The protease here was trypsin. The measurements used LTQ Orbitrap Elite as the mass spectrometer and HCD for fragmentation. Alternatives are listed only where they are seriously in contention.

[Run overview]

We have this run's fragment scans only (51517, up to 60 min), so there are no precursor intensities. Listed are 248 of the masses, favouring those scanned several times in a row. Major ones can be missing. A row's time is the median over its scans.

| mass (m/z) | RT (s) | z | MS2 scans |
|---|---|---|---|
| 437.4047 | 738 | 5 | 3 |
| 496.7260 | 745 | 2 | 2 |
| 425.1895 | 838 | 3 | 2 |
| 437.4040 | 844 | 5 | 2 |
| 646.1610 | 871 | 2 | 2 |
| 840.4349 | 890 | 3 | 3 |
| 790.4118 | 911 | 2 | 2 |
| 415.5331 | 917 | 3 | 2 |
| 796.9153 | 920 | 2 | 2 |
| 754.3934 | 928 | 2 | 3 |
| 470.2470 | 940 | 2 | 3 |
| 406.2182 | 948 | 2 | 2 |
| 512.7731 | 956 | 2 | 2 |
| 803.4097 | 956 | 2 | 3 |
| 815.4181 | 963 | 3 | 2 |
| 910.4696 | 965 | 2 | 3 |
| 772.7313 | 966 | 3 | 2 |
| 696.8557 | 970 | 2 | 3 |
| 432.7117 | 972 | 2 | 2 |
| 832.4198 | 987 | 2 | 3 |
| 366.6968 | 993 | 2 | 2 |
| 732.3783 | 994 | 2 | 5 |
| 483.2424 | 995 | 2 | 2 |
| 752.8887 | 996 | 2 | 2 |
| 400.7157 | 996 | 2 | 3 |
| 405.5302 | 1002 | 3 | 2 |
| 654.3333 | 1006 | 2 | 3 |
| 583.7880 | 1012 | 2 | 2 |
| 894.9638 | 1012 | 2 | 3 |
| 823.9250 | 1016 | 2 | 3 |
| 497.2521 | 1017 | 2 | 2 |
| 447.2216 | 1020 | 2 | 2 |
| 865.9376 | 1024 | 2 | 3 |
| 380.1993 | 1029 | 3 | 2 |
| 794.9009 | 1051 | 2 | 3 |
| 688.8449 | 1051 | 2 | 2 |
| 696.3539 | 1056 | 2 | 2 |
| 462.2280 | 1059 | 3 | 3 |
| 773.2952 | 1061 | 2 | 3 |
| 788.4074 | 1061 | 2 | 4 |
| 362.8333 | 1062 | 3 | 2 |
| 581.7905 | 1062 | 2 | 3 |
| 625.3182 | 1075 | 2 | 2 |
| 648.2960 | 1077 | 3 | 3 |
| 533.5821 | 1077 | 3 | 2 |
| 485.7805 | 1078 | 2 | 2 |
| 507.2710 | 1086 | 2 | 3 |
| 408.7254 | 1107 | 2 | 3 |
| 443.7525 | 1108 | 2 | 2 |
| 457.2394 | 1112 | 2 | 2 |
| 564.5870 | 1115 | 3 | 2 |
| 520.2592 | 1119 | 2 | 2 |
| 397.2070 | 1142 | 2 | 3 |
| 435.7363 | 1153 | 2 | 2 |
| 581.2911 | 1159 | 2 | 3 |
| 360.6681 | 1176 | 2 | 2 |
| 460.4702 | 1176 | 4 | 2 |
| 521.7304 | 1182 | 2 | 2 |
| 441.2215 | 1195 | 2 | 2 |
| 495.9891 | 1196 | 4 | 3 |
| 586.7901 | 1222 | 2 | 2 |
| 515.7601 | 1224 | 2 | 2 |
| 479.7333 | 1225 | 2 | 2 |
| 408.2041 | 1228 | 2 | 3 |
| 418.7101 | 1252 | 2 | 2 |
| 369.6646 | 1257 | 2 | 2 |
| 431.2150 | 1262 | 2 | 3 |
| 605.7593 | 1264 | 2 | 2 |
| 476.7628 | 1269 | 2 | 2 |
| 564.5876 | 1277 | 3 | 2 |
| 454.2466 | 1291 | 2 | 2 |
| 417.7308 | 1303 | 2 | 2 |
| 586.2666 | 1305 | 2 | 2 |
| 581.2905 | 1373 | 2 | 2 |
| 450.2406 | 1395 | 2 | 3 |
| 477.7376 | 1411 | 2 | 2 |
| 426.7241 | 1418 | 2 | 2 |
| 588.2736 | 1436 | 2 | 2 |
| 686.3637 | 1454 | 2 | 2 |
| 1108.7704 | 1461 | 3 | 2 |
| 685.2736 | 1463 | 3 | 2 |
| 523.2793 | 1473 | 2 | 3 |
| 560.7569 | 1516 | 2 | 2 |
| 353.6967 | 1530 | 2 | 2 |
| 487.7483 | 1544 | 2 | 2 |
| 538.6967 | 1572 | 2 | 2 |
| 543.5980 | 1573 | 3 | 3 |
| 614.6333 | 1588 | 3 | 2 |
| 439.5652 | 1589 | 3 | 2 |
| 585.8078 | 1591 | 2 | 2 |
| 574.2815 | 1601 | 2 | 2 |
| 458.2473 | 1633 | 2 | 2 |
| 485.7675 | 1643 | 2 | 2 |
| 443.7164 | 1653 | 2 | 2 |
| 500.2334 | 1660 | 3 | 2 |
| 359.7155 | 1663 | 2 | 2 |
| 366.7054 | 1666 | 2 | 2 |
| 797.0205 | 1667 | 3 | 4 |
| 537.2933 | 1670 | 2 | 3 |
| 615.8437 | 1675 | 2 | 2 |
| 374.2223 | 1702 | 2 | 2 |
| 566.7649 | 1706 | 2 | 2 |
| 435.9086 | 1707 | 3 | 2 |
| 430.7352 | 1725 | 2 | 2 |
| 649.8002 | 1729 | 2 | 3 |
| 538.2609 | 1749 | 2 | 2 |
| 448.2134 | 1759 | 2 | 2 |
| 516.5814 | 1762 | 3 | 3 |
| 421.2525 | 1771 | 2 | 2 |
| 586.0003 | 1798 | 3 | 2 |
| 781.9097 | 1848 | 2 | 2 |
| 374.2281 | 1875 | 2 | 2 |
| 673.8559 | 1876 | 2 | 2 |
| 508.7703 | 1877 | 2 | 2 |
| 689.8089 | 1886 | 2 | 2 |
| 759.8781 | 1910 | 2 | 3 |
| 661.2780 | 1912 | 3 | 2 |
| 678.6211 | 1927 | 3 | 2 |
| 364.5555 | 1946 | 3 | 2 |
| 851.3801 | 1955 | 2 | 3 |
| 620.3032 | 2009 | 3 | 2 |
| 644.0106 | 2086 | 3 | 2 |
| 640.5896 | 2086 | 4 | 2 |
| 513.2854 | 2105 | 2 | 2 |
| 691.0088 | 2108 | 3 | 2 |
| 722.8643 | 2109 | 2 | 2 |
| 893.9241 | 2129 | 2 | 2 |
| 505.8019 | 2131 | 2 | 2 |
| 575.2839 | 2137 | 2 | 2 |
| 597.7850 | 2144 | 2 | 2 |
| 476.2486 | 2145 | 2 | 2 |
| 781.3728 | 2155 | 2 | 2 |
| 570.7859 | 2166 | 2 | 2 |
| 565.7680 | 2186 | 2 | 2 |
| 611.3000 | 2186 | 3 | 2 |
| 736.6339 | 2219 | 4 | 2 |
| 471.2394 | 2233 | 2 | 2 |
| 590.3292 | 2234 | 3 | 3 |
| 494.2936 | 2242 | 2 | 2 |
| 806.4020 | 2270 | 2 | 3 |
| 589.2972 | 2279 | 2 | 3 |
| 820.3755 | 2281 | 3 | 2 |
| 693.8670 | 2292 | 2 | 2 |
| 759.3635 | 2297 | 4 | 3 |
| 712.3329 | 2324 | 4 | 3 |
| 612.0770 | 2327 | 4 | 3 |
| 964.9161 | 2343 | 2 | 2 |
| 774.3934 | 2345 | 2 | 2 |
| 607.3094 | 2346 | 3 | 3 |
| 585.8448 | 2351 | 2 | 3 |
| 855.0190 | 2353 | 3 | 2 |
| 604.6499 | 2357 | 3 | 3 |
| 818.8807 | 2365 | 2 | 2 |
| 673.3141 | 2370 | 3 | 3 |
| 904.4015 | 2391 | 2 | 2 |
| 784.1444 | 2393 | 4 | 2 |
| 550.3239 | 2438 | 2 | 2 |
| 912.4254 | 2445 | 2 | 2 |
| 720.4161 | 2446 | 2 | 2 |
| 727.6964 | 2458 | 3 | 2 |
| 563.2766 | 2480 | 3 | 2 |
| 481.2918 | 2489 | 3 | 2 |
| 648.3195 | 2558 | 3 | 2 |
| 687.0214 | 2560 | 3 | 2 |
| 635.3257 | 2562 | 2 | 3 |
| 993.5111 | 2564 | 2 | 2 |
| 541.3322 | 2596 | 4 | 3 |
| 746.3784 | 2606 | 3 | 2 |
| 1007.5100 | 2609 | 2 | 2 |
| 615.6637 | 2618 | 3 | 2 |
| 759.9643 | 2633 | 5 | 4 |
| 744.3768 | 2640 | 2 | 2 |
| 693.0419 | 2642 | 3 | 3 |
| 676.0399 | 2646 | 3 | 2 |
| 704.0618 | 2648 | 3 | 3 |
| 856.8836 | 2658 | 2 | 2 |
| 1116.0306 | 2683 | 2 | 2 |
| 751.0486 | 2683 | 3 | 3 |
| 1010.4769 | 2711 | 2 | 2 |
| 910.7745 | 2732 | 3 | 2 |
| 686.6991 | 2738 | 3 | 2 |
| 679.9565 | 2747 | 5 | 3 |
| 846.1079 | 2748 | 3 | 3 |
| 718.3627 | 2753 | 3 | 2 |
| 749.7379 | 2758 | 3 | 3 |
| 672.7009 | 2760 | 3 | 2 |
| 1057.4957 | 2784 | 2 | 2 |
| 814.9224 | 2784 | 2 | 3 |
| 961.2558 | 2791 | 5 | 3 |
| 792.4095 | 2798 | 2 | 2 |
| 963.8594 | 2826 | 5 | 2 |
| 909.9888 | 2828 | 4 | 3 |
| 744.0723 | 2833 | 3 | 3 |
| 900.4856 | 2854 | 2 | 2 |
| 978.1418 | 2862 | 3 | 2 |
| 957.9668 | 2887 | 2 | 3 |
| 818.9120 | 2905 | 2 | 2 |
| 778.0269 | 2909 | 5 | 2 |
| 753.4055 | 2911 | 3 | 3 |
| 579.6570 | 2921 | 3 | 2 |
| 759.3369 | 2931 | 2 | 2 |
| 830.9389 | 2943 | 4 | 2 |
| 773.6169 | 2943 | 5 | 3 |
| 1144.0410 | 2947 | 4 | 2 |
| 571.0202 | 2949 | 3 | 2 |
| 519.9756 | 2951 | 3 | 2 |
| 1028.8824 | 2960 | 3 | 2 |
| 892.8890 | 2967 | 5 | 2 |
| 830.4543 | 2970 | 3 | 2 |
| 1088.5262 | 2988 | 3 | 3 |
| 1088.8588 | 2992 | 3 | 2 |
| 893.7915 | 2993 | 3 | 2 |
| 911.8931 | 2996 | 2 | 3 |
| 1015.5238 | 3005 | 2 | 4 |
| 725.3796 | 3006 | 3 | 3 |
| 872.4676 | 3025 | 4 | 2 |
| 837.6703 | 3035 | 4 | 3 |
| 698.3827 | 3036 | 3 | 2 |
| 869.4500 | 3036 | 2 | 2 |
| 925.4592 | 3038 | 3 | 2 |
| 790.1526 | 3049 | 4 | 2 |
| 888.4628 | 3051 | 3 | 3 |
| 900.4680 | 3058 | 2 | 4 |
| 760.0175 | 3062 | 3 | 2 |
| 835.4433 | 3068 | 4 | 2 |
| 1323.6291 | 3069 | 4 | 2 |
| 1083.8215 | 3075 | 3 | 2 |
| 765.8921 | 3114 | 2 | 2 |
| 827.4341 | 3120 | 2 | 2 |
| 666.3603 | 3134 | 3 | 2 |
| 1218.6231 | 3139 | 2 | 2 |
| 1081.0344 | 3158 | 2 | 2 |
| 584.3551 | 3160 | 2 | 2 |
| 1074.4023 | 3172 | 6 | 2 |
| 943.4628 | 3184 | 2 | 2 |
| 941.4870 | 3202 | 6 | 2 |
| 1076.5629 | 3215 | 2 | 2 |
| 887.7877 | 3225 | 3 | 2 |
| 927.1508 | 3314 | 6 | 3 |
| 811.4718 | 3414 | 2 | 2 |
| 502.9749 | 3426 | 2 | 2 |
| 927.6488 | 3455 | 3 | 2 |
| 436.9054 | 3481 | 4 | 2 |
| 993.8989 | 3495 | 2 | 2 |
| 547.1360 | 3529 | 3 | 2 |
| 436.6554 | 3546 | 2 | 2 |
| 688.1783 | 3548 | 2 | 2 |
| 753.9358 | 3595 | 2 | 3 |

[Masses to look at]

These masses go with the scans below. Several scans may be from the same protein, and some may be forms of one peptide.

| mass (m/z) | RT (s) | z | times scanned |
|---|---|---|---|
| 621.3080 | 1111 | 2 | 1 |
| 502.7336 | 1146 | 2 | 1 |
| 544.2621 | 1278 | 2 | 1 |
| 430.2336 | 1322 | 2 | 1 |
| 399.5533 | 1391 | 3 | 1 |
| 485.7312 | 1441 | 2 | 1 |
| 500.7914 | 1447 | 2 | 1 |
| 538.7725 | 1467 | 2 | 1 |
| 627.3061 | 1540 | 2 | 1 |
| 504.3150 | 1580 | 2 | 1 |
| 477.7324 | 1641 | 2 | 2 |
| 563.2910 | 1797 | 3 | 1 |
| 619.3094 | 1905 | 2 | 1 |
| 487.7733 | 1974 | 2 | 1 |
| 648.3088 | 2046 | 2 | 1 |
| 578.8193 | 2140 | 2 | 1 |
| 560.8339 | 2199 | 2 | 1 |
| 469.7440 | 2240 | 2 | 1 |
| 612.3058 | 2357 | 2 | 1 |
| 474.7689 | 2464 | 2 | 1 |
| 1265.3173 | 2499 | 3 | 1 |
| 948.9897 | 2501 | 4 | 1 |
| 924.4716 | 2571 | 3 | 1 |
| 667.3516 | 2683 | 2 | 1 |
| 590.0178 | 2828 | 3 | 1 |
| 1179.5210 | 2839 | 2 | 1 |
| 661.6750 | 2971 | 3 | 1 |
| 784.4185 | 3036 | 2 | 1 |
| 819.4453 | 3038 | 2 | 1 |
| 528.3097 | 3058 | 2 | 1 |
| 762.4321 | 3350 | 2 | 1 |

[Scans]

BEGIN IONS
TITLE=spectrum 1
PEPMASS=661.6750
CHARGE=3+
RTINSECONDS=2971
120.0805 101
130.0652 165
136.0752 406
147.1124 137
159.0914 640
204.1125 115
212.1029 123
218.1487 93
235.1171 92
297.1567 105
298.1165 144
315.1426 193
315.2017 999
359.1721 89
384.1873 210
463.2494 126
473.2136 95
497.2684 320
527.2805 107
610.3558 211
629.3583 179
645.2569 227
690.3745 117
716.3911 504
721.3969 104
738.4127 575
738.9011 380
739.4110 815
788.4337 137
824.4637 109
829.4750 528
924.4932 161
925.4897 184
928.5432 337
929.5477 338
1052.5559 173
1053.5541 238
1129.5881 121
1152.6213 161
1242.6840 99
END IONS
Labelled peaks:
136.0752  immonium Y
147.1124  y1
159.0914  immonium W
690.3745  y11++
738.9011  y12++
788.4337  y6
925.4897  y16-NH3++
1242.6840  y10
Matches:
#1 N[Deamidated]GYAVPHININNLEWVK via the M+1 peak | favoured, 80%
#2 another sequence or form | outside chance, 20%

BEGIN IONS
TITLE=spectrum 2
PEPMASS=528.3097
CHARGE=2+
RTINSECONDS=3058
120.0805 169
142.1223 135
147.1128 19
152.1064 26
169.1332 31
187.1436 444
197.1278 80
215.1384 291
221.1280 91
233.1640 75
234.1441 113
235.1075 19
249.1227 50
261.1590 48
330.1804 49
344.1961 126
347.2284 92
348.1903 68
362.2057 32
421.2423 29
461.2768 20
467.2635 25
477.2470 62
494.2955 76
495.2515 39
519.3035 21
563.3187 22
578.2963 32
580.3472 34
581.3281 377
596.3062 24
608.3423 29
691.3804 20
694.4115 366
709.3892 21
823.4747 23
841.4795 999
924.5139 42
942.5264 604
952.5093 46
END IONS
Labelled peaks:
120.0805  immonium F
147.1128  y1
187.1436  a2
197.1278  b2-H2O
215.1384  b2
221.1280  int(TF-CO)
233.1640  int(FL-CO)
234.1441  y2
235.1075  int(SF)
249.1227  int(TF)
261.1590  int(FL)
330.1804  int(FLS-H2O)
344.1961  b3-H2O
347.2284  y3
348.1903  int(FLS)
362.2057  b3
421.2423  y7++
461.2768  int(LSFI)
494.2955  y4
519.3035  prec-H2O++
563.3187  y5-H2O
581.3281  y5
691.3804  b6-H2O
694.4115  y6
709.3892  b6
823.4747  y7-H2O
841.4795  y7
924.5139  y8-H2O
942.5264  y8
Matches:
#1 ITFLSFISK | secure, 99%

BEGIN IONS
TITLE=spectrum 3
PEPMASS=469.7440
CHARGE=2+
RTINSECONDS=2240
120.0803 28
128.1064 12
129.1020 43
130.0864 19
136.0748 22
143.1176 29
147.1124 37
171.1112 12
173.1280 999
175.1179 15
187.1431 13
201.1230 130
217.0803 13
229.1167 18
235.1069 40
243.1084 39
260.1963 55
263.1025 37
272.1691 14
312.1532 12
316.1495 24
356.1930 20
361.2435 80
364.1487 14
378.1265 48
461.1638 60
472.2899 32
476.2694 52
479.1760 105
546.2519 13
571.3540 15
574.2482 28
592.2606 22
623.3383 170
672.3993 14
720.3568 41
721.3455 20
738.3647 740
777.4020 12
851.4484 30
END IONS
Labelled peaks:
120.0803  immonium F
129.1020  y1-H2O
130.0864  y1-NH3
147.1124  y1
173.1280  a2
201.1230  b2
217.0803  int(DT)
229.1167  int(LD)
235.1069  int(DF-CO)
260.1963  y2
263.1025  int(DF)
316.1495  b3
361.2435  y3
364.1487  int(FDT)
378.1265  int(DFD)
476.2694  y4
479.1760  int(DFDT)
623.3383  y5
720.3568  y6-H2O
721.3455  y6-NH3
738.3647  y6
851.4484  y7
Matches:
#1 SLDFDTLK | secure, 99%

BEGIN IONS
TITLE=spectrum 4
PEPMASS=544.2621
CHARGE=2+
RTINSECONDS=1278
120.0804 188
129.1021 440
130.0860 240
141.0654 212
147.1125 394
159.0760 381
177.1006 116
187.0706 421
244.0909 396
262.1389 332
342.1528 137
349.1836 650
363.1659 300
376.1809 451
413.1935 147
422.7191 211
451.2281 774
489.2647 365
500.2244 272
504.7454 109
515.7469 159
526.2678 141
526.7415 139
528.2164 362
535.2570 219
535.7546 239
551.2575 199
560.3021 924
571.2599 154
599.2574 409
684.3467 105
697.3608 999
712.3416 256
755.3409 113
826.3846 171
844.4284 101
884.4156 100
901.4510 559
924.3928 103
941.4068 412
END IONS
Labelled peaks:
120.0804  immonium F
129.1021  y1-H2O
130.0860  y1-NH3
147.1125  y1
159.0760  a2
187.0706  b2
244.0909  b3
262.1389  y2
342.1528  int(GFH)
349.1836  y6++
376.1809  y3
413.1935  int(GFHA)
422.7191  y7++
451.2281  y8++
489.2647  y4
500.2244  a5
515.7469  y9++
528.2164  b5
535.2570  prec-H2O++
535.7546  prec-H2O++ isotope
560.3021  y5
571.2599  a6
599.2574  b6
684.3467  a7
697.3608  y6
712.3416  b7
826.3846  b8
844.4284  y7
884.4156  y8-NH3
901.4510  y8
941.4068  b9
Matches:
#1 GEGFHAINDK | secure, 99%

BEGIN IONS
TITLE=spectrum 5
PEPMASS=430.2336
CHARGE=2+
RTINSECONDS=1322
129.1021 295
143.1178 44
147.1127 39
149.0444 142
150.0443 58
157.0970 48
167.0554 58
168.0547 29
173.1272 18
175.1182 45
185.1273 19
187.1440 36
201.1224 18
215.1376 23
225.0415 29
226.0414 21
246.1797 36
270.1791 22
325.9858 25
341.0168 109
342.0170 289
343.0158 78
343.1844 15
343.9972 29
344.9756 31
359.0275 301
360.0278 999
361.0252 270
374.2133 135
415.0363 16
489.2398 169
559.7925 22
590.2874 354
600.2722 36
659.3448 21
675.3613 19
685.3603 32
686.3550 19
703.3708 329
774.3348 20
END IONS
Labelled peaks:
129.1021  a2
157.0970  b2
175.1182  y1
270.1791  b3
343.1844  y6-H2O++
374.2133  y3
489.2398  y4
590.2874  y5
703.3708  y6
Matches:
#1 GVLTDAQR | secure, 99%

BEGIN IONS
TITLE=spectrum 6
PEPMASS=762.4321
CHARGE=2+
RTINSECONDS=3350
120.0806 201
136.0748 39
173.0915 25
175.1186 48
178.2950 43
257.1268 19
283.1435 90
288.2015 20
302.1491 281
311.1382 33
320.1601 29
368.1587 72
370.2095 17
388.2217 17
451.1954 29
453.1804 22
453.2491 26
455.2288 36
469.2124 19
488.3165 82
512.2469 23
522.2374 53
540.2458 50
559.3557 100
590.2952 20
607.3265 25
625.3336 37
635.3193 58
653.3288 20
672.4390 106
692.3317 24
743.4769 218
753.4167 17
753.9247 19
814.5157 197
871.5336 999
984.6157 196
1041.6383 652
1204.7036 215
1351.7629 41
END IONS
Labelled peaks:
120.0806  immonium F
136.0748  immonium Y
173.0915  b2
175.1186  y1
283.1435  int(FY-CO)
288.2015  y2
302.1491  b3-H2O
311.1382  int(FY)
320.1601  b3
368.1587  int(FYG)
488.3165  y4
512.2469  a5
522.2374  b5-H2O
540.2458  b5
559.3557  y5
625.3336  a6
635.3193  b6-H2O
653.3288  b6
672.4390  y6
743.4769  y7
753.9247  prec-NH3++
814.5157  y8
871.5336  y9
984.6157  y10
1041.6383  y11
1204.7036  y12
1351.7629  y13
Matches:
#1 ATFYGIGAALASIIR | secure, 99%

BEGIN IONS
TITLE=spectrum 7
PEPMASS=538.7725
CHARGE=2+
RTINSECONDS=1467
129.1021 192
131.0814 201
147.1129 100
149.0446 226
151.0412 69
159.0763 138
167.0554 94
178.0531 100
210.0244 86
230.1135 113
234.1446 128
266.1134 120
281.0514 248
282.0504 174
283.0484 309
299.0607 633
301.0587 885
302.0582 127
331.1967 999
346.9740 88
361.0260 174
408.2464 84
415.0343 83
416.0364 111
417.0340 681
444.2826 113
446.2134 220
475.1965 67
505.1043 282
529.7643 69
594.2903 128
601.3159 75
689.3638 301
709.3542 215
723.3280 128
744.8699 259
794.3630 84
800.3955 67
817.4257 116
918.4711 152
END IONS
Labelled peaks:
129.1021  y1-H2O
131.0814  a2
147.1129  y1
159.0763  b2
234.1446  y2
331.1967  y3
444.2826  y4
475.1965  int(TQNM)
529.7643  prec-H2O++
689.3638  y6
800.3955  y7-NH3
817.4257  y7
918.4711  y8
Matches:
#1 SATQNMIPSK | secure, 99%

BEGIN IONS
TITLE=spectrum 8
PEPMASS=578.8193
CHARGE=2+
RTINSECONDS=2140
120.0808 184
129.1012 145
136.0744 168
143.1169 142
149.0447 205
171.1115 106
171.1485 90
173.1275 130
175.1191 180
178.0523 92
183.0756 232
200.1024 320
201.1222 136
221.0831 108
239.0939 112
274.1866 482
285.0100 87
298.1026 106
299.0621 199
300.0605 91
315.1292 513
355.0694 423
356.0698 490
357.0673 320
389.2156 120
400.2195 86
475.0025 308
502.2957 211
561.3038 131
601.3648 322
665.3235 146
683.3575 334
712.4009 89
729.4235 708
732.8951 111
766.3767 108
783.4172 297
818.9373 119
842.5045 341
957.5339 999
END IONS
Labelled peaks:
175.1191  y1
183.0756  b2-NH3
200.1024  b2
274.1866  y2
298.1026  b3-NH3
315.1292  b3
389.2156  y3
502.2957  y4
601.3648  y5
712.4009  y6-NH3
729.4235  y6
842.5045  y7
957.5339  y8
Matches:
#1 AQDIQVLDVR | secure, 99%

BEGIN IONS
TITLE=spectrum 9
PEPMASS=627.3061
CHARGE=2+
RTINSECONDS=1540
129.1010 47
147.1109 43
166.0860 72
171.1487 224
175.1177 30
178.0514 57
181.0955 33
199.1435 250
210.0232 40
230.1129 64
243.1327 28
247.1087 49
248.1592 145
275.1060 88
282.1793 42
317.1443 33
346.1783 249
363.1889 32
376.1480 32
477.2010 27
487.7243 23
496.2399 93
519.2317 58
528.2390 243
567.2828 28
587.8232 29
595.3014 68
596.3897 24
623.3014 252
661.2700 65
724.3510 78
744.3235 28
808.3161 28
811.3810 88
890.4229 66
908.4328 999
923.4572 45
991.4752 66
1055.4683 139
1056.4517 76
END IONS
Labelled peaks:
129.1010  y1-H2O
147.1109  y1
171.1487  a2
199.1435  b2
247.1087  int(VM[Oxidation])
248.1592  y2
282.1793  b3-CH4SO
346.1783  b3
363.1889  y3
376.1480  int(PYD)
496.2399  y9-CH4SO++
519.2317  y9-H2O++
528.2390  y9++
623.3014  y5
724.3510  y6
811.3810  y7
890.4229  y8-H2O
908.4328  y8
991.4752  y9-CH4SO
1055.4683  y9
Matches:
#1 VVM[Oxidation]PSTPYDTK | secure, 99%

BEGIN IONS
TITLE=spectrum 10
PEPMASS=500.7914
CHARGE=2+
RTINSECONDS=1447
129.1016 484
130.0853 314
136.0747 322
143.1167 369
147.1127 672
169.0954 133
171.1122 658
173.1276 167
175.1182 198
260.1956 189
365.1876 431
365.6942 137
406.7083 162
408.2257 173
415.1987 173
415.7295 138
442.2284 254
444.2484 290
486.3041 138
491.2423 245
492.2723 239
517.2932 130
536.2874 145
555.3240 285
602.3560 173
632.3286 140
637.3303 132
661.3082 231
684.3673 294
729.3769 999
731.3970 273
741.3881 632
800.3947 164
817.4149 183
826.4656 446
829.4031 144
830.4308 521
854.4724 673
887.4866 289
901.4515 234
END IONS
Labelled peaks:
129.1016  y1-H2O
130.0853  y1-NH3
147.1127  y1
260.1956  y2
555.3240  b5
684.3673  b6
731.3970  y7
741.3881  b7
826.4656  y8-H2O
854.4724  b8
Matches:
#1 RLGVEEGLK | secure, 98%

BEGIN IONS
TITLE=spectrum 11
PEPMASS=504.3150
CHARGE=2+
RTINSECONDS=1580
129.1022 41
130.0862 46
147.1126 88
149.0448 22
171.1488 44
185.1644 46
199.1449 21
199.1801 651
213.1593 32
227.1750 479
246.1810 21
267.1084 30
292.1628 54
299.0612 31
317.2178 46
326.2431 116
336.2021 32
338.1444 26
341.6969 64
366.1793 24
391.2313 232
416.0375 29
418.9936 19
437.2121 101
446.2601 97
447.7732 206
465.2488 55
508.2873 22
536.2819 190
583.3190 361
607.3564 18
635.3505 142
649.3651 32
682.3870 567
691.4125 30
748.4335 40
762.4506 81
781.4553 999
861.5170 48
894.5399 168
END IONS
Labelled peaks:
129.1022  y1-H2O
130.0862  y1-NH3
147.1126  y1
171.1488  int(VV-CO)
185.1644  int(LV-CO)
199.1449  int(VV)
199.1801  a2
213.1593  int(LV)
227.1750  b2
246.1810  y2
267.1084  int(HE)
292.1628  y5++
317.2178  y3
326.2431  b3
336.2021  int(VVH)
338.1444  int(HEA)
341.6969  y6++
366.1793  int(VHE)
391.2313  y7++
437.2121  int(VHEA)
446.2601  y4
447.7732  y8++
583.3190  y5
682.3870  y6
691.4125  b6
762.4506  b7
781.4553  y7
861.5170  b8
894.5399  y8
Matches:
#1 LLVVHEAVK | favoured, 65%
#2 ILVVHEAVK | outside chance, 30%
I/L variants: identical fragment masses.

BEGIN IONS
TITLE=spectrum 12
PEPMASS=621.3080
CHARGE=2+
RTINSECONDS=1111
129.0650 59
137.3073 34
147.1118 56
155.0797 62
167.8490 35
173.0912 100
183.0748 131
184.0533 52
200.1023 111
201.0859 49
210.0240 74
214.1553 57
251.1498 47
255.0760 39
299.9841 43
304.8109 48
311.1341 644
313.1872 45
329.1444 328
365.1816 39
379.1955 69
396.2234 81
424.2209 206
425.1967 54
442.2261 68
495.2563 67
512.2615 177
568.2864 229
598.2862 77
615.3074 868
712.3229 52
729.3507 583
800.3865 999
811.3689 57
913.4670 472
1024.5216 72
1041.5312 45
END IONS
Labelled peaks:
147.1118  y1
173.0912  a2
183.0748  b2-H2O
200.1023  int(AQ)
201.0859  b2
311.1341  b3-H2O
313.1872  int(AQL)
329.1444  b3
365.1816  y6++
396.2234  int(LANP)
424.2209  b4-H2O
425.1967  b4-NH3
442.2261  b4
495.2563  b5-H2O
512.2615  y9-H2O++
598.2862  y5-NH3
615.3074  y5
712.3229  y6-NH3
729.3507  y6
800.3865  y7
913.4670  y8
1041.5312  y9
Matches:
#1 EAQLANPNQEK | secure, 99%

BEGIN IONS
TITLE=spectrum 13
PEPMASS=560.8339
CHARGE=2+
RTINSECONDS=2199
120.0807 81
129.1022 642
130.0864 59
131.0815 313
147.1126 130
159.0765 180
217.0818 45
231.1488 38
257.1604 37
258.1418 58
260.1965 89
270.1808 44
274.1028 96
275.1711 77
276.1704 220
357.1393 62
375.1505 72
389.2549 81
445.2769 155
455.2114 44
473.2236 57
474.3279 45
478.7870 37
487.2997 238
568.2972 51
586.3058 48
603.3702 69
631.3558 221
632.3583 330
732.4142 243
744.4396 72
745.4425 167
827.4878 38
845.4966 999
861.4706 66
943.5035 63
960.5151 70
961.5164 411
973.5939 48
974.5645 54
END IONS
Labelled peaks:
120.0807  immonium F
129.1022  y1-H2O
130.0864  y1-NH3
147.1126  y1
260.1965  y2
276.1704  b2
389.2549  b3
473.2236  int(LEET)
474.3279  y4
478.7870  y8-NH3++
487.2997  y8++
603.3702  y5
732.4142  y6
827.4878  y7-H2O
845.4966  y7
861.4706  b7
973.5939  y8
Matches:
#1 FKLEETILK | secure, 99%
Likely co-fragmented peptide: SADTLWGIQK (2+, m/z 559.79): b2 159.0765, b3 274.1028, y2 275.1711, b4 375.1505, y4 445.2769, y5 631.3558, y6 744.4396, y8 960.5151

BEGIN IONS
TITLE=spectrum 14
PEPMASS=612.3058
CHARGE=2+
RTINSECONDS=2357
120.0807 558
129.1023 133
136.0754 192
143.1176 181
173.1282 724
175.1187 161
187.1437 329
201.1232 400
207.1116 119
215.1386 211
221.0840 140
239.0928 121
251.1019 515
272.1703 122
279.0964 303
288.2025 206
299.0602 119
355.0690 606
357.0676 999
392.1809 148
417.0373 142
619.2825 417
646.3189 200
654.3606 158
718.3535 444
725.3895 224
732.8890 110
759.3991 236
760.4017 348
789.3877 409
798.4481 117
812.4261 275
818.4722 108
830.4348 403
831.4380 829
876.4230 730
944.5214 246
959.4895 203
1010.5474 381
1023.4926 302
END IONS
Labelled peaks:
120.0807  immonium F
173.1282  a2
175.1187  y1
201.1232  b2
272.1703  y2
619.2825  y5
718.3535  y6
725.3895  y7-CH4SO
789.3877  y7
812.4261  y8-CH4SO
876.4230  y8
959.4895  y9-CH4SO
1023.4926  y9
Matches:
#1 SLFSAVEM[Oxidation]APR | secure, 99%

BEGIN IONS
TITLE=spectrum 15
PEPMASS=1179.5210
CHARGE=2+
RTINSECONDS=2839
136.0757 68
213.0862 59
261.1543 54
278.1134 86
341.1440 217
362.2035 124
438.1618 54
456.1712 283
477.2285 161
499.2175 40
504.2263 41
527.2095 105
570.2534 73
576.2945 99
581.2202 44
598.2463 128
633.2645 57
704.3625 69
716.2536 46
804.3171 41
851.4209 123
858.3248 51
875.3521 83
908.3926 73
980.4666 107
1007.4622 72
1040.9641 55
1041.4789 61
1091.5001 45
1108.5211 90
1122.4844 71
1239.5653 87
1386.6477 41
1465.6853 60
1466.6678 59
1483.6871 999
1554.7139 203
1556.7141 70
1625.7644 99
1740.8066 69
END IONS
Labelled peaks:
136.0757  immonium Y
213.0862  int(PD)
261.1543  y3
278.1134  b2
341.1440  int(PDQ)
362.2035  y4
456.1712  int(PDQD)
477.2285  y5
504.2263  int(PFMQ)
527.2095  int(PDQDA)
576.2945  y6
598.2463  int(PDQDAA)
633.2645  int(PFMQE)
704.3625  y7
716.2536  b6-NH3
804.3171  b7
851.4209  y8
858.3248  b8-NH3
875.3521  b8
980.4666  y9
1040.9641  y19++
1091.5001  y10-NH3
1108.5211  y10
1239.5653  y11
1386.6477  y12
1465.6853  y13-H2O
1466.6678  y13-NH3
1483.6871  y13
1554.7139  y14
1625.7644  y15
1740.8066  y16
Matches:
#1 YNPDQDAAPFMQEFQVDTGGK | secure, 99%

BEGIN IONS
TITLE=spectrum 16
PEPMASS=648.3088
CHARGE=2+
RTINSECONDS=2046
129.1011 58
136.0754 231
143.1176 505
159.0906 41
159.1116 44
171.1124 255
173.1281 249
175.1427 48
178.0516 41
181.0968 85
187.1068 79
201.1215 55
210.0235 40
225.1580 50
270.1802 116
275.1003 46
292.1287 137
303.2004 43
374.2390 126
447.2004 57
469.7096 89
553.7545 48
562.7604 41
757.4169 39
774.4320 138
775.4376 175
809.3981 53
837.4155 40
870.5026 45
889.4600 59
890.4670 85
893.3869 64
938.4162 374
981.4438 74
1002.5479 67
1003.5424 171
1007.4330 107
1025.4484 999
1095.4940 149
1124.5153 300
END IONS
Labelled peaks:
129.1011  y1-H2O
173.1281  a2
201.1215  b2
809.3981  y7
981.4438  y9
1095.4940  y10
Matches:
#1 SINGDAFSDEIK | probable, 90%

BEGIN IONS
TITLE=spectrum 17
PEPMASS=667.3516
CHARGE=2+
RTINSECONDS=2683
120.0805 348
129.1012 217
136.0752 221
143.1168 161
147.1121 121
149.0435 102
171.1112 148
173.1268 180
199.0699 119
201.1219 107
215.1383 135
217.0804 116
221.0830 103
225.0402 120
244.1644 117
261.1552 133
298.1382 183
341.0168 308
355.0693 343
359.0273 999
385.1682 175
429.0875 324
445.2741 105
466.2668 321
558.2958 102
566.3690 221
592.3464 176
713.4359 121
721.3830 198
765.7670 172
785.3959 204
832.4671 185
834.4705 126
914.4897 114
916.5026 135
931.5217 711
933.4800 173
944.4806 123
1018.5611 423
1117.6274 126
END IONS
Labelled peaks:
120.0805  immonium F
129.1012  y1-H2O
147.1121  y1
199.0699  b2-H2O
217.0804  b2
261.1552  y2
298.1382  b3-H2O
385.1682  b4-H2O
445.2741  y4
466.2668  y8++
592.3464  y5
721.3830  y6
834.4705  y7
914.4897  y8-NH3
931.5217  y8
1018.5611  y9
1117.6274  y10
Matches:
#1 ESVSPLEFALNK | secure, 99%

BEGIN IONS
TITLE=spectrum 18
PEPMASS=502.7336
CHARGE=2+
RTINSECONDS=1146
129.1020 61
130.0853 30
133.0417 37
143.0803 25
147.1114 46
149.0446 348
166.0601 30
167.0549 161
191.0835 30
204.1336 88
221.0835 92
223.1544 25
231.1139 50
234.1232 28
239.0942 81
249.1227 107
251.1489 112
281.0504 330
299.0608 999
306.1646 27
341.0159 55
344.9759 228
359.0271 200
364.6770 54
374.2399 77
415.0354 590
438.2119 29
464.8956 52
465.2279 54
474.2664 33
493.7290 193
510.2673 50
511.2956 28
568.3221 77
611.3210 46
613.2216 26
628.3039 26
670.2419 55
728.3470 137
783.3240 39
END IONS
Labelled peaks:
129.1020  y1-H2O
130.0853  y1-NH3
133.0417  immonium C(cam)
147.1114  y1
204.1336  y2
249.1227  a2
364.6770  y7++
374.2399  y4
438.2119  y8++
493.7290  prec-H2O++
511.2956  y5
568.3221  y6
613.2216  b5-H2O
670.2419  b6-H2O
728.3470  y7
783.3240  b7-H2O
Matches:
#1 EFC[Carbamidomethyl]GHGIGK | secure, 99%

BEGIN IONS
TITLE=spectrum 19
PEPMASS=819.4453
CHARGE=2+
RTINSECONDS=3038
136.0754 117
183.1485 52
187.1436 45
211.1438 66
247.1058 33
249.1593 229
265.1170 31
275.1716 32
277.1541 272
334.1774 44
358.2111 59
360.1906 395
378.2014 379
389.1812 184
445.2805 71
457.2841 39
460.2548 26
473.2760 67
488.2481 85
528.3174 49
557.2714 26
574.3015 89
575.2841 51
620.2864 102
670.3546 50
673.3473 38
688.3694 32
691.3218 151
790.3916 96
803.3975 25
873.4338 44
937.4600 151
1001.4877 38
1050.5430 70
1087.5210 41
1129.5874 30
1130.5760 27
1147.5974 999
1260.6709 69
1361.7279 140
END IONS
Labelled peaks:
136.0754  immonium Y
183.1485  int(LP-CO)
211.1438  int(LP)
247.1058  int(YT-H2O)
249.1593  a2
265.1170  int(YT)
275.1716  y2
277.1541  b2
358.2111  int(PLF)
360.1906  b3-H2O
378.2014  b3
473.2760  b4-H2O
528.3174  int(PLFVA)
574.3015  y10++
620.2864  y5
691.3218  y6
790.3916  y7
937.4600  y8
1050.5430  y9
1129.5874  y10-H2O
1130.5760  y10-NH3
1147.5974  y10
1260.6709  y11
1361.7279  y12
Matches:
#1 LYTLPLFVASEEQK | probable, 90%

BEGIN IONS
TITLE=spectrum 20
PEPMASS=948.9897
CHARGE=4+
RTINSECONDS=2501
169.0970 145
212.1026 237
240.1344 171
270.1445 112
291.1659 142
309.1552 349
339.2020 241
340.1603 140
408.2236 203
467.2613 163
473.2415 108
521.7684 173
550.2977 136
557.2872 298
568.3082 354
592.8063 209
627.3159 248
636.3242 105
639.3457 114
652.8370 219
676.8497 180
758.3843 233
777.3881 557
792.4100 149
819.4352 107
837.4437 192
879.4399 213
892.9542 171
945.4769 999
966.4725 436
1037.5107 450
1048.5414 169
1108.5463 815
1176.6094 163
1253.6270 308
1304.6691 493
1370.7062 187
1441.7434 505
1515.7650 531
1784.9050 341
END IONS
Labelled peaks:
169.0970  int(PA)
212.1026  b2
240.1344  int(PAA)
270.1445  int(TPA)
291.1659  y3
309.1552  int(PNP)
339.2020  int(PIQ)
340.1603  b3
408.2236  int(PNPV)
467.2613  int(PIQQ)
550.2977  int(PNPVAA)
568.3082  int(PIQQT)
652.8370  y14++
758.3843  y16++
777.3881  b8
792.4100  y8
879.4399  y9
892.9542  y19++
945.4769  b10
966.4725  y10
1037.5107  y11
1108.5463  y12
1176.6094  y24++
1253.6270  b14-H2O
1304.6691  y14
1370.7062  b15
1441.7434  b16
1515.7650  y16
1784.9050  y19
Matches:
#1 NPQPTPAAPAPAASVAPIQQTPATPNPVAASSTSEALSGK | probable, 90%

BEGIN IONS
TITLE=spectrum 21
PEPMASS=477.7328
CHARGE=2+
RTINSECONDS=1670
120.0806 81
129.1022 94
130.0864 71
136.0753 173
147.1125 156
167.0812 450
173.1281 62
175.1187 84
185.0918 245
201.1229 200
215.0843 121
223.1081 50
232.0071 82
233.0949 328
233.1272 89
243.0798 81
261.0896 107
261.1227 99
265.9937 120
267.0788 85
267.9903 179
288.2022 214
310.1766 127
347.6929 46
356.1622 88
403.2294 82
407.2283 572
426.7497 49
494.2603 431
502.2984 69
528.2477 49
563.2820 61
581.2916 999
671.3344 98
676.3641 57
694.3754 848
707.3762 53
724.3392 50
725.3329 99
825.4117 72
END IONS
Labelled peaks:
129.1022  y1-H2O
130.0864  y1-NH3
136.0753  immonium Y
147.1125  y1
167.0812  int(SP-H2O)
173.1281  int(LS-CO)
185.0918  int(SP)
201.1229  int(LS)
233.0949  a2
233.1272  int(PY-CO)
243.0798  b2-H2O
261.0896  b2
261.1227  int(PY)
310.1766  y2
347.6929  y6++
356.1622  b3-H2O
407.2283  y3
494.2603  y4
563.2820  y5-H2O
581.2916  y5
676.3641  y6-H2O
694.3754  y6
825.4117  y7
Matches:
#1 EMLSSPYK | secure, 99%

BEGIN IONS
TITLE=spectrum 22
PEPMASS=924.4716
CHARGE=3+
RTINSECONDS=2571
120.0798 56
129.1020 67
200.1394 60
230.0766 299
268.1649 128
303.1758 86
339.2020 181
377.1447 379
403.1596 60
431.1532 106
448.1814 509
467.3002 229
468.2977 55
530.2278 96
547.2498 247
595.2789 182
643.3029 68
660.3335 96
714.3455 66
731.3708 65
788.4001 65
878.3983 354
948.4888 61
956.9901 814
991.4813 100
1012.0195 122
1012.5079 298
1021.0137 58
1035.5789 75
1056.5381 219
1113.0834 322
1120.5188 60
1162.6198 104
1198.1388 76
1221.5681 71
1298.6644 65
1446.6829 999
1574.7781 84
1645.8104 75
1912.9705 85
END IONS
Labelled peaks:
120.0798  immonium F
200.1394  int(AK)
230.0766  b2
268.1649  int(PGI)
303.1758  y2
339.2020  int(PGIA)
377.1447  b3
431.1532  b4-NH3
448.1814  b4
467.3002  int(PGIAK)
530.2278  b5-NH3
547.2498  b5
595.2789  y4
643.3029  b6-NH3
660.3335  b6
714.3455  b7-NH3
731.3708  b7
878.3983  y7
956.9901  y17++
991.4813  y8
1012.0195  y18-H2O++
1012.5079  y18-NH3++
1021.0137  y18++
1056.5381  y19++
1113.0834  y20++
1120.5188  y9
1162.6198  y21++
1198.1388  y22++
1221.5681  y10
1446.6829  y12
1574.7781  y13
1645.8104  y14
1912.9705  y17
Matches:
#1 DNFAVLAQPGIAKPQTELPADYEQR | secure, 99%

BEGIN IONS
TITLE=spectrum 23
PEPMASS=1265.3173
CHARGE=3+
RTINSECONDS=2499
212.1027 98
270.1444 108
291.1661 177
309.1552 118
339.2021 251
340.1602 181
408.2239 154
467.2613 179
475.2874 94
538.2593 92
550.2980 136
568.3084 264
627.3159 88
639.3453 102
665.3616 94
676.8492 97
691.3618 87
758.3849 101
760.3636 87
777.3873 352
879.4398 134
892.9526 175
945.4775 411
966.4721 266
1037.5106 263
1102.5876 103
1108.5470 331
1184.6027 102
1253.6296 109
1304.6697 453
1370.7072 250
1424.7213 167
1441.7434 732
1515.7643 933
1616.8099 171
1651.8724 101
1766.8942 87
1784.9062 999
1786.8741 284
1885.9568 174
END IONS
Labelled peaks:
212.1027  b2
270.1444  int(TPA)
291.1661  y3
309.1552  int(PNP)
339.2021  int(PIQ)
340.1602  b3
408.2239  int(PNPV)
467.2613  int(PIQQ)
475.2874  y5
538.2593  b5
550.2980  int(PNPVAA)
568.3084  int(PIQQT)
665.3616  int(PIQQTP)
691.3618  y7
758.3849  y16++
760.3636  b8-NH3
777.3873  b8
879.4398  y9
892.9526  y19++
945.4775  b10
966.4721  y10
1037.5106  y11
1108.5470  y12
1184.6027  b13
1253.6296  b14-H2O
1304.6697  y14
1370.7072  b15
1441.7434  b16
1515.7643  y16
1616.8099  y17
1651.8724  b18
1766.8942  y19-H2O
1784.9062  y19
1885.9568  y20
Matches:
#1 NPQPTPAAPAPAASVAPIQQTPATPNPVAASSTSEALSGK via the M+1 peak | secure, 98%

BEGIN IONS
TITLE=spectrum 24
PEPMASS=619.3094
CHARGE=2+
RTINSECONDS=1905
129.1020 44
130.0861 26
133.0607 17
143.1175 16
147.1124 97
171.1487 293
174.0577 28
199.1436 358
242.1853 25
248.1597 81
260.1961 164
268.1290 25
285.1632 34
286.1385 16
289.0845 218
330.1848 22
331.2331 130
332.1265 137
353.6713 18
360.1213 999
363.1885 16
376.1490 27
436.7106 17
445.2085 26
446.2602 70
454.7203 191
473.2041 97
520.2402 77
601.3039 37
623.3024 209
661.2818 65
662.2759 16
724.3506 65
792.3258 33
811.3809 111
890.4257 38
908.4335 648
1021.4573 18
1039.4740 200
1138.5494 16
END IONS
Compared with scan 9, the neutral mass is about 15.99 Da lighter. Shared peaks include scan 9's b2, y1, y2, y3, y5, y6, y7 and y8. Shifted by that mass, divided by the ion's charge: scan 9's b3 to 330.1848, y9 to 1039.4740, y9++ to 520.2402.
Labelled peaks:
129.1020  y1-H2O
130.0861  y1-NH3
147.1124  y1
171.1487  a2
199.1436  b2
248.1597  y2
268.1290  int(PST-H2O)
286.1385  int(PST)
330.1848  b3
353.6713  y6-H2O++
363.1885  y3
376.1490  int(PYD)
454.7203  y8++
520.2402  y9++
623.3024  y5
661.2818  int(PSTPYD)
724.3506  y6
811.3809  y7
890.4257  y8-H2O
908.4335  y8
1021.4573  y9-H2O
1039.4740  y9
1138.5494  y10
Matches:
#1 VVMPSTPYDTK | secure, 99%

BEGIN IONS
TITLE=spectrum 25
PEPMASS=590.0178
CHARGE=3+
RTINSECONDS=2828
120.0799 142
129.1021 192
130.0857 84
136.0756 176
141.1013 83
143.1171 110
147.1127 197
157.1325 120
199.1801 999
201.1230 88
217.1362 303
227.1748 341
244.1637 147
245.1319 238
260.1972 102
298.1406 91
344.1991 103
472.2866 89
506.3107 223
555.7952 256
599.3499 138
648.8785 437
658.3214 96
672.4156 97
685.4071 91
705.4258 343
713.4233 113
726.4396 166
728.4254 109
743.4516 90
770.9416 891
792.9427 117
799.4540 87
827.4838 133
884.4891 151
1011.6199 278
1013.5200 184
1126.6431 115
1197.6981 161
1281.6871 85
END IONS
Labelled peaks:
129.1021  y1-H2O
130.0857  y1-NH3
147.1127  y1
199.1801  a2
217.1362  int(IM-CO)
227.1748  b2
245.1319  int(IM)
260.1972  y2
344.1991  int(MLV)
506.3107  y9++
599.3499  y11++
648.8785  y12++
705.4258  y13++
770.9416  y14++
827.4838  y15++
1011.6199  y9
1126.6431  y10
1197.6981  y11
Matches:
#1 LIMLVADPNKDIIAIK via the M+1 peak | secure, 99%

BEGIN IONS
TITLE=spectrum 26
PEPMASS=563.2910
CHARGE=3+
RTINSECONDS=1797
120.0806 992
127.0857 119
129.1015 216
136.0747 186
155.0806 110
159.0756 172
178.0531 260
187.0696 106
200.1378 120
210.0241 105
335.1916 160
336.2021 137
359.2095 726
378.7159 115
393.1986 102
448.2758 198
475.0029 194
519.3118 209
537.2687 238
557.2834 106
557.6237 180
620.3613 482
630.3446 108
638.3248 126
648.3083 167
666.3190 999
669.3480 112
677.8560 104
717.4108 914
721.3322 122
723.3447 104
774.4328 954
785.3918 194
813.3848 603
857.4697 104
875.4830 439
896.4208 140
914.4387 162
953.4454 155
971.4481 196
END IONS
Labelled peaks:
120.0806  immonium F
127.0857  int(GP-CO)
129.1015  y1-H2O
155.0806  int(GP)
159.0756  int(TG)
335.1916  y3
336.2021  b3
359.2095  y7++
378.7159  y8-H2O++
448.2758  y4
519.3118  y5
557.2834  prec-H2O+++
620.3613  y6
638.3248  a7
648.3083  b7-H2O
666.3190  b7
717.4108  y7
774.4328  y8
785.3918  a8
813.3848  b8
857.4697  y9-H2O
875.4830  y9
896.4208  b9-H2O
914.4387  b9
953.4454  b10-H2O
971.4481  b10
Matches:
#1 VVHGGSEFTGPTALTSK | secure, 99%

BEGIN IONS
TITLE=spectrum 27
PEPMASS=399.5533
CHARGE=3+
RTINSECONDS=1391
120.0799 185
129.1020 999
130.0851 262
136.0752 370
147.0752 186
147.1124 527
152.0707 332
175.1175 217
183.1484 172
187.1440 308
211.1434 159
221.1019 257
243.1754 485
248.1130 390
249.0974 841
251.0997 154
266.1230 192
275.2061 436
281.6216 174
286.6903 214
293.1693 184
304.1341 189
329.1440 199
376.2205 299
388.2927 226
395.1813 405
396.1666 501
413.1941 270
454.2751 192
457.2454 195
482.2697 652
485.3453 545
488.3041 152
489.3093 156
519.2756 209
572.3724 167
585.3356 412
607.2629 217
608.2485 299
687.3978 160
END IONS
Labelled peaks:
120.0799  immonium F
129.1020  y1-H2O
130.0851  y1-NH3
147.1124  y1
183.1484  int(PL-CO)
211.1434  int(PL)
243.1754  y4++
248.1130  b2-H2O
249.0974  b2-NH3
266.1230  b2
275.2061  y2
286.6903  y5++
304.1341  b5-H2O++
388.2927  y3
395.1813  b3-H2O
396.1666  b3-NH3
413.1941  b3
485.3453  y4
572.3724  y5
607.2629  b5-H2O
608.2485  b5-NH3
687.3978  y6
Matches:
#1 QHFPDSPLKK | probable, 90%

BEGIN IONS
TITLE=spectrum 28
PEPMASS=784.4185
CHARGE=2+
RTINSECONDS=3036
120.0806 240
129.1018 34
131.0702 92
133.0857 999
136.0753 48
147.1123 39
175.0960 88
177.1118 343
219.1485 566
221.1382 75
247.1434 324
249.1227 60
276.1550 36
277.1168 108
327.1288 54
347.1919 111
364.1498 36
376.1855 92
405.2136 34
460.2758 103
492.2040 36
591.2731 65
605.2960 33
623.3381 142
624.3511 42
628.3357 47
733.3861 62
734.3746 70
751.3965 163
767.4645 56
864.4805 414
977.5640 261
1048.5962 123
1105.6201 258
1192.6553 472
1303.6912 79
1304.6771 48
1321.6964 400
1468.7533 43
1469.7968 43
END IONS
Labelled peaks:
120.0806  immonium F
129.1018  y1-H2O
136.0753  immonium Y
147.1123  y1
219.1485  a2
247.1434  b2
249.1227  int(FE-CO)
276.1550  y2
277.1168  int(FE)
347.1919  y3
364.1498  int(FES)
376.1855  b3
405.2136  int(LQY)
460.2758  y4
591.2731  b6
623.3381  y5
733.3861  y6-H2O
734.3746  y6-NH3
751.3965  y6
864.4805  y7
977.5640  y8
1048.5962  y9
1105.6201  y10
1192.6553  y11
1303.6912  y12-H2O
1304.6771  y12-NH3
1321.6964  y12
1468.7533  y13
Matches:
#1 VFESGAILQYLAEK | secure, 99%

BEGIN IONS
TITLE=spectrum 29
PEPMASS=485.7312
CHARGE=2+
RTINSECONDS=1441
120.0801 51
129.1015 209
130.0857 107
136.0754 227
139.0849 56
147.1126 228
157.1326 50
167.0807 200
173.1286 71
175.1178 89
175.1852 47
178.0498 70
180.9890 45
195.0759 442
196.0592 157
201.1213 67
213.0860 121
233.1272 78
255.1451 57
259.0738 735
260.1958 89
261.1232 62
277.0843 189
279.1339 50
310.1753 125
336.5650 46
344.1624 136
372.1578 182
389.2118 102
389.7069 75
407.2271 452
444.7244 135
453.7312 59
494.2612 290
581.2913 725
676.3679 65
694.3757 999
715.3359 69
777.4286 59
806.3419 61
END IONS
Against scan 21, the neutral mass is about 16.00 Da heavier. Recurring here: that scan's y1, y2, y3, y4, y5 and y6. Shifted by that mass: that scan's b2 to 277.0843.
Labelled peaks:
129.1015  y1-H2O
130.0857  y1-NH3
136.0754  immonium Y
147.1126  y1
173.1286  int(LS-CO)
201.1213  int(LS)
213.0860  b2-CH4SO
233.1272  int(PY-CO)
259.0738  b2-H2O
261.1232  int(PY)
277.0843  b2
310.1753  y2
372.1578  b3-H2O
407.2271  y3
453.7312  prec-CH4SO++
494.2612  y4
581.2913  y5
676.3679  y6-H2O
694.3757  y6
806.3419  b7-H2O
Matches:
#1 EM[Oxidation]LSSPYK | secure, 99%

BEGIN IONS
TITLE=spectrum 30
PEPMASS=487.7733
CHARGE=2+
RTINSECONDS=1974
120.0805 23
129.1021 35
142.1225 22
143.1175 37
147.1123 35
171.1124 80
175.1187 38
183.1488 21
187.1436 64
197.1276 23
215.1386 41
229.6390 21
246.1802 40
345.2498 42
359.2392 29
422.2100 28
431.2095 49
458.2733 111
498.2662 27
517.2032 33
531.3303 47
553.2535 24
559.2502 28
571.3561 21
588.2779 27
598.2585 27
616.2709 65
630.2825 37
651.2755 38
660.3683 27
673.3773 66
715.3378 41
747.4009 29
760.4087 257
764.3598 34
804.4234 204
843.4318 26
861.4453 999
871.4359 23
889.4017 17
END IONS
Labelled peaks:
175.1187  y1
187.1436  a2
197.1276  b2-H2O
215.1386  b2
359.2392  y3
673.3773  y5
760.4087  y6
Matches:
#1 LTSWQIAR | favoured, 80%
#2 another sequence or form | outside chance, 20%

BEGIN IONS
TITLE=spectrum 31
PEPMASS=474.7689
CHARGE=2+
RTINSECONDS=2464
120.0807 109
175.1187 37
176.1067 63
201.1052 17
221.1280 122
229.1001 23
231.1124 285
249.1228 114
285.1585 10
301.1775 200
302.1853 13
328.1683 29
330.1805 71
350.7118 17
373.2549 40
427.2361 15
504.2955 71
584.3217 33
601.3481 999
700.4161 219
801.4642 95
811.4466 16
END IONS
Labelled peaks:
120.0807  immonium F
175.1187  y1
201.1052  int(PM-CO)
221.1280  a2
229.1001  int(PM)
231.1124  b2-H2O
249.1228  b2
301.1775  y5++
328.1683  int(VPM)
330.1805  b3-H2O
350.7118  y6++
373.2549  y3
427.2361  b4-H2O
504.2955  y4
584.3217  y5-NH3
601.3481  y5
700.4161  y6
801.4642  y7
Matches:
#1 FTVPMVVR | secure, 99%

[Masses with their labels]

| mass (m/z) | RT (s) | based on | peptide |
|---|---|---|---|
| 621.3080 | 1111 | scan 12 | EAQLANPNQEK |
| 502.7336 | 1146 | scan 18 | EFC[Carbamidomethyl]GHGIGK |
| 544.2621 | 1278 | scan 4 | GEGFHAINDK |
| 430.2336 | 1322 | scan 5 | GVLTDAQR |
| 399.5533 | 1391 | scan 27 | QHFPDSPLKK |
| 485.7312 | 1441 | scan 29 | EM[Oxidation]LSSPYK |
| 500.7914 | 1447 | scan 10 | RLGVEEGLK |
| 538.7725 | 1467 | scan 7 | SATQNMIPSK |
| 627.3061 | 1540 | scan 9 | VVM[Oxidation]PSTPYDTK |
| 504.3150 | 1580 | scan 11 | LLVVHEAVK (I or L uncertain) |
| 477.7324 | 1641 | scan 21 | EMLSSPYK |
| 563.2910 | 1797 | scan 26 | VVHGGSEFTGPTALTSK |
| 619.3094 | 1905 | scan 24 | VVMPSTPYDTK |
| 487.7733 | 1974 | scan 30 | LTSWQIAR (uncertain) |
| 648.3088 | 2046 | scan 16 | SINGDAFSDEIK |
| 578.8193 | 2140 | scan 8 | AQDIQVLDVR |
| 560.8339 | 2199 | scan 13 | FKLEETILK |
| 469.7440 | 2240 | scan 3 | SLDFDTLK |
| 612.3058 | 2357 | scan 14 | SLFSAVEM[Oxidation]APR |
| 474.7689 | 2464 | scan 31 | FTVPMVVR |
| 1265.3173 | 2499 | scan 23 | NPQPTPAAPAPAASVAPIQQTPATPNPVAASSTSEALSGK via the M+1 peak |
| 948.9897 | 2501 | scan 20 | NPQPTPAAPAPAASVAPIQQTPATPNPVAASSTSEALSGK |
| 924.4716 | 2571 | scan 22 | DNFAVLAQPGIAKPQTELPADYEQR |
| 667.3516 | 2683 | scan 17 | ESVSPLEFALNK |
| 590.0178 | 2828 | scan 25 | LIMLVADPNKDIIAIK via the M+1 peak |
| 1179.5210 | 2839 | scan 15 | YNPDQDAAPFMQEFQVDTGGK |
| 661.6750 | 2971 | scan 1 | N[Deamidated]GYAVPHININNLEWVK via the M+1 peak (uncertain) |
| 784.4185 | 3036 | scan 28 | VFESGAILQYLAEK |
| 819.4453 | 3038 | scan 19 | LYTLPLFVASEEQK |
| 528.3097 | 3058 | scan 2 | ITFLSFISK |
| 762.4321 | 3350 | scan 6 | ATFYGIGAALASIIR |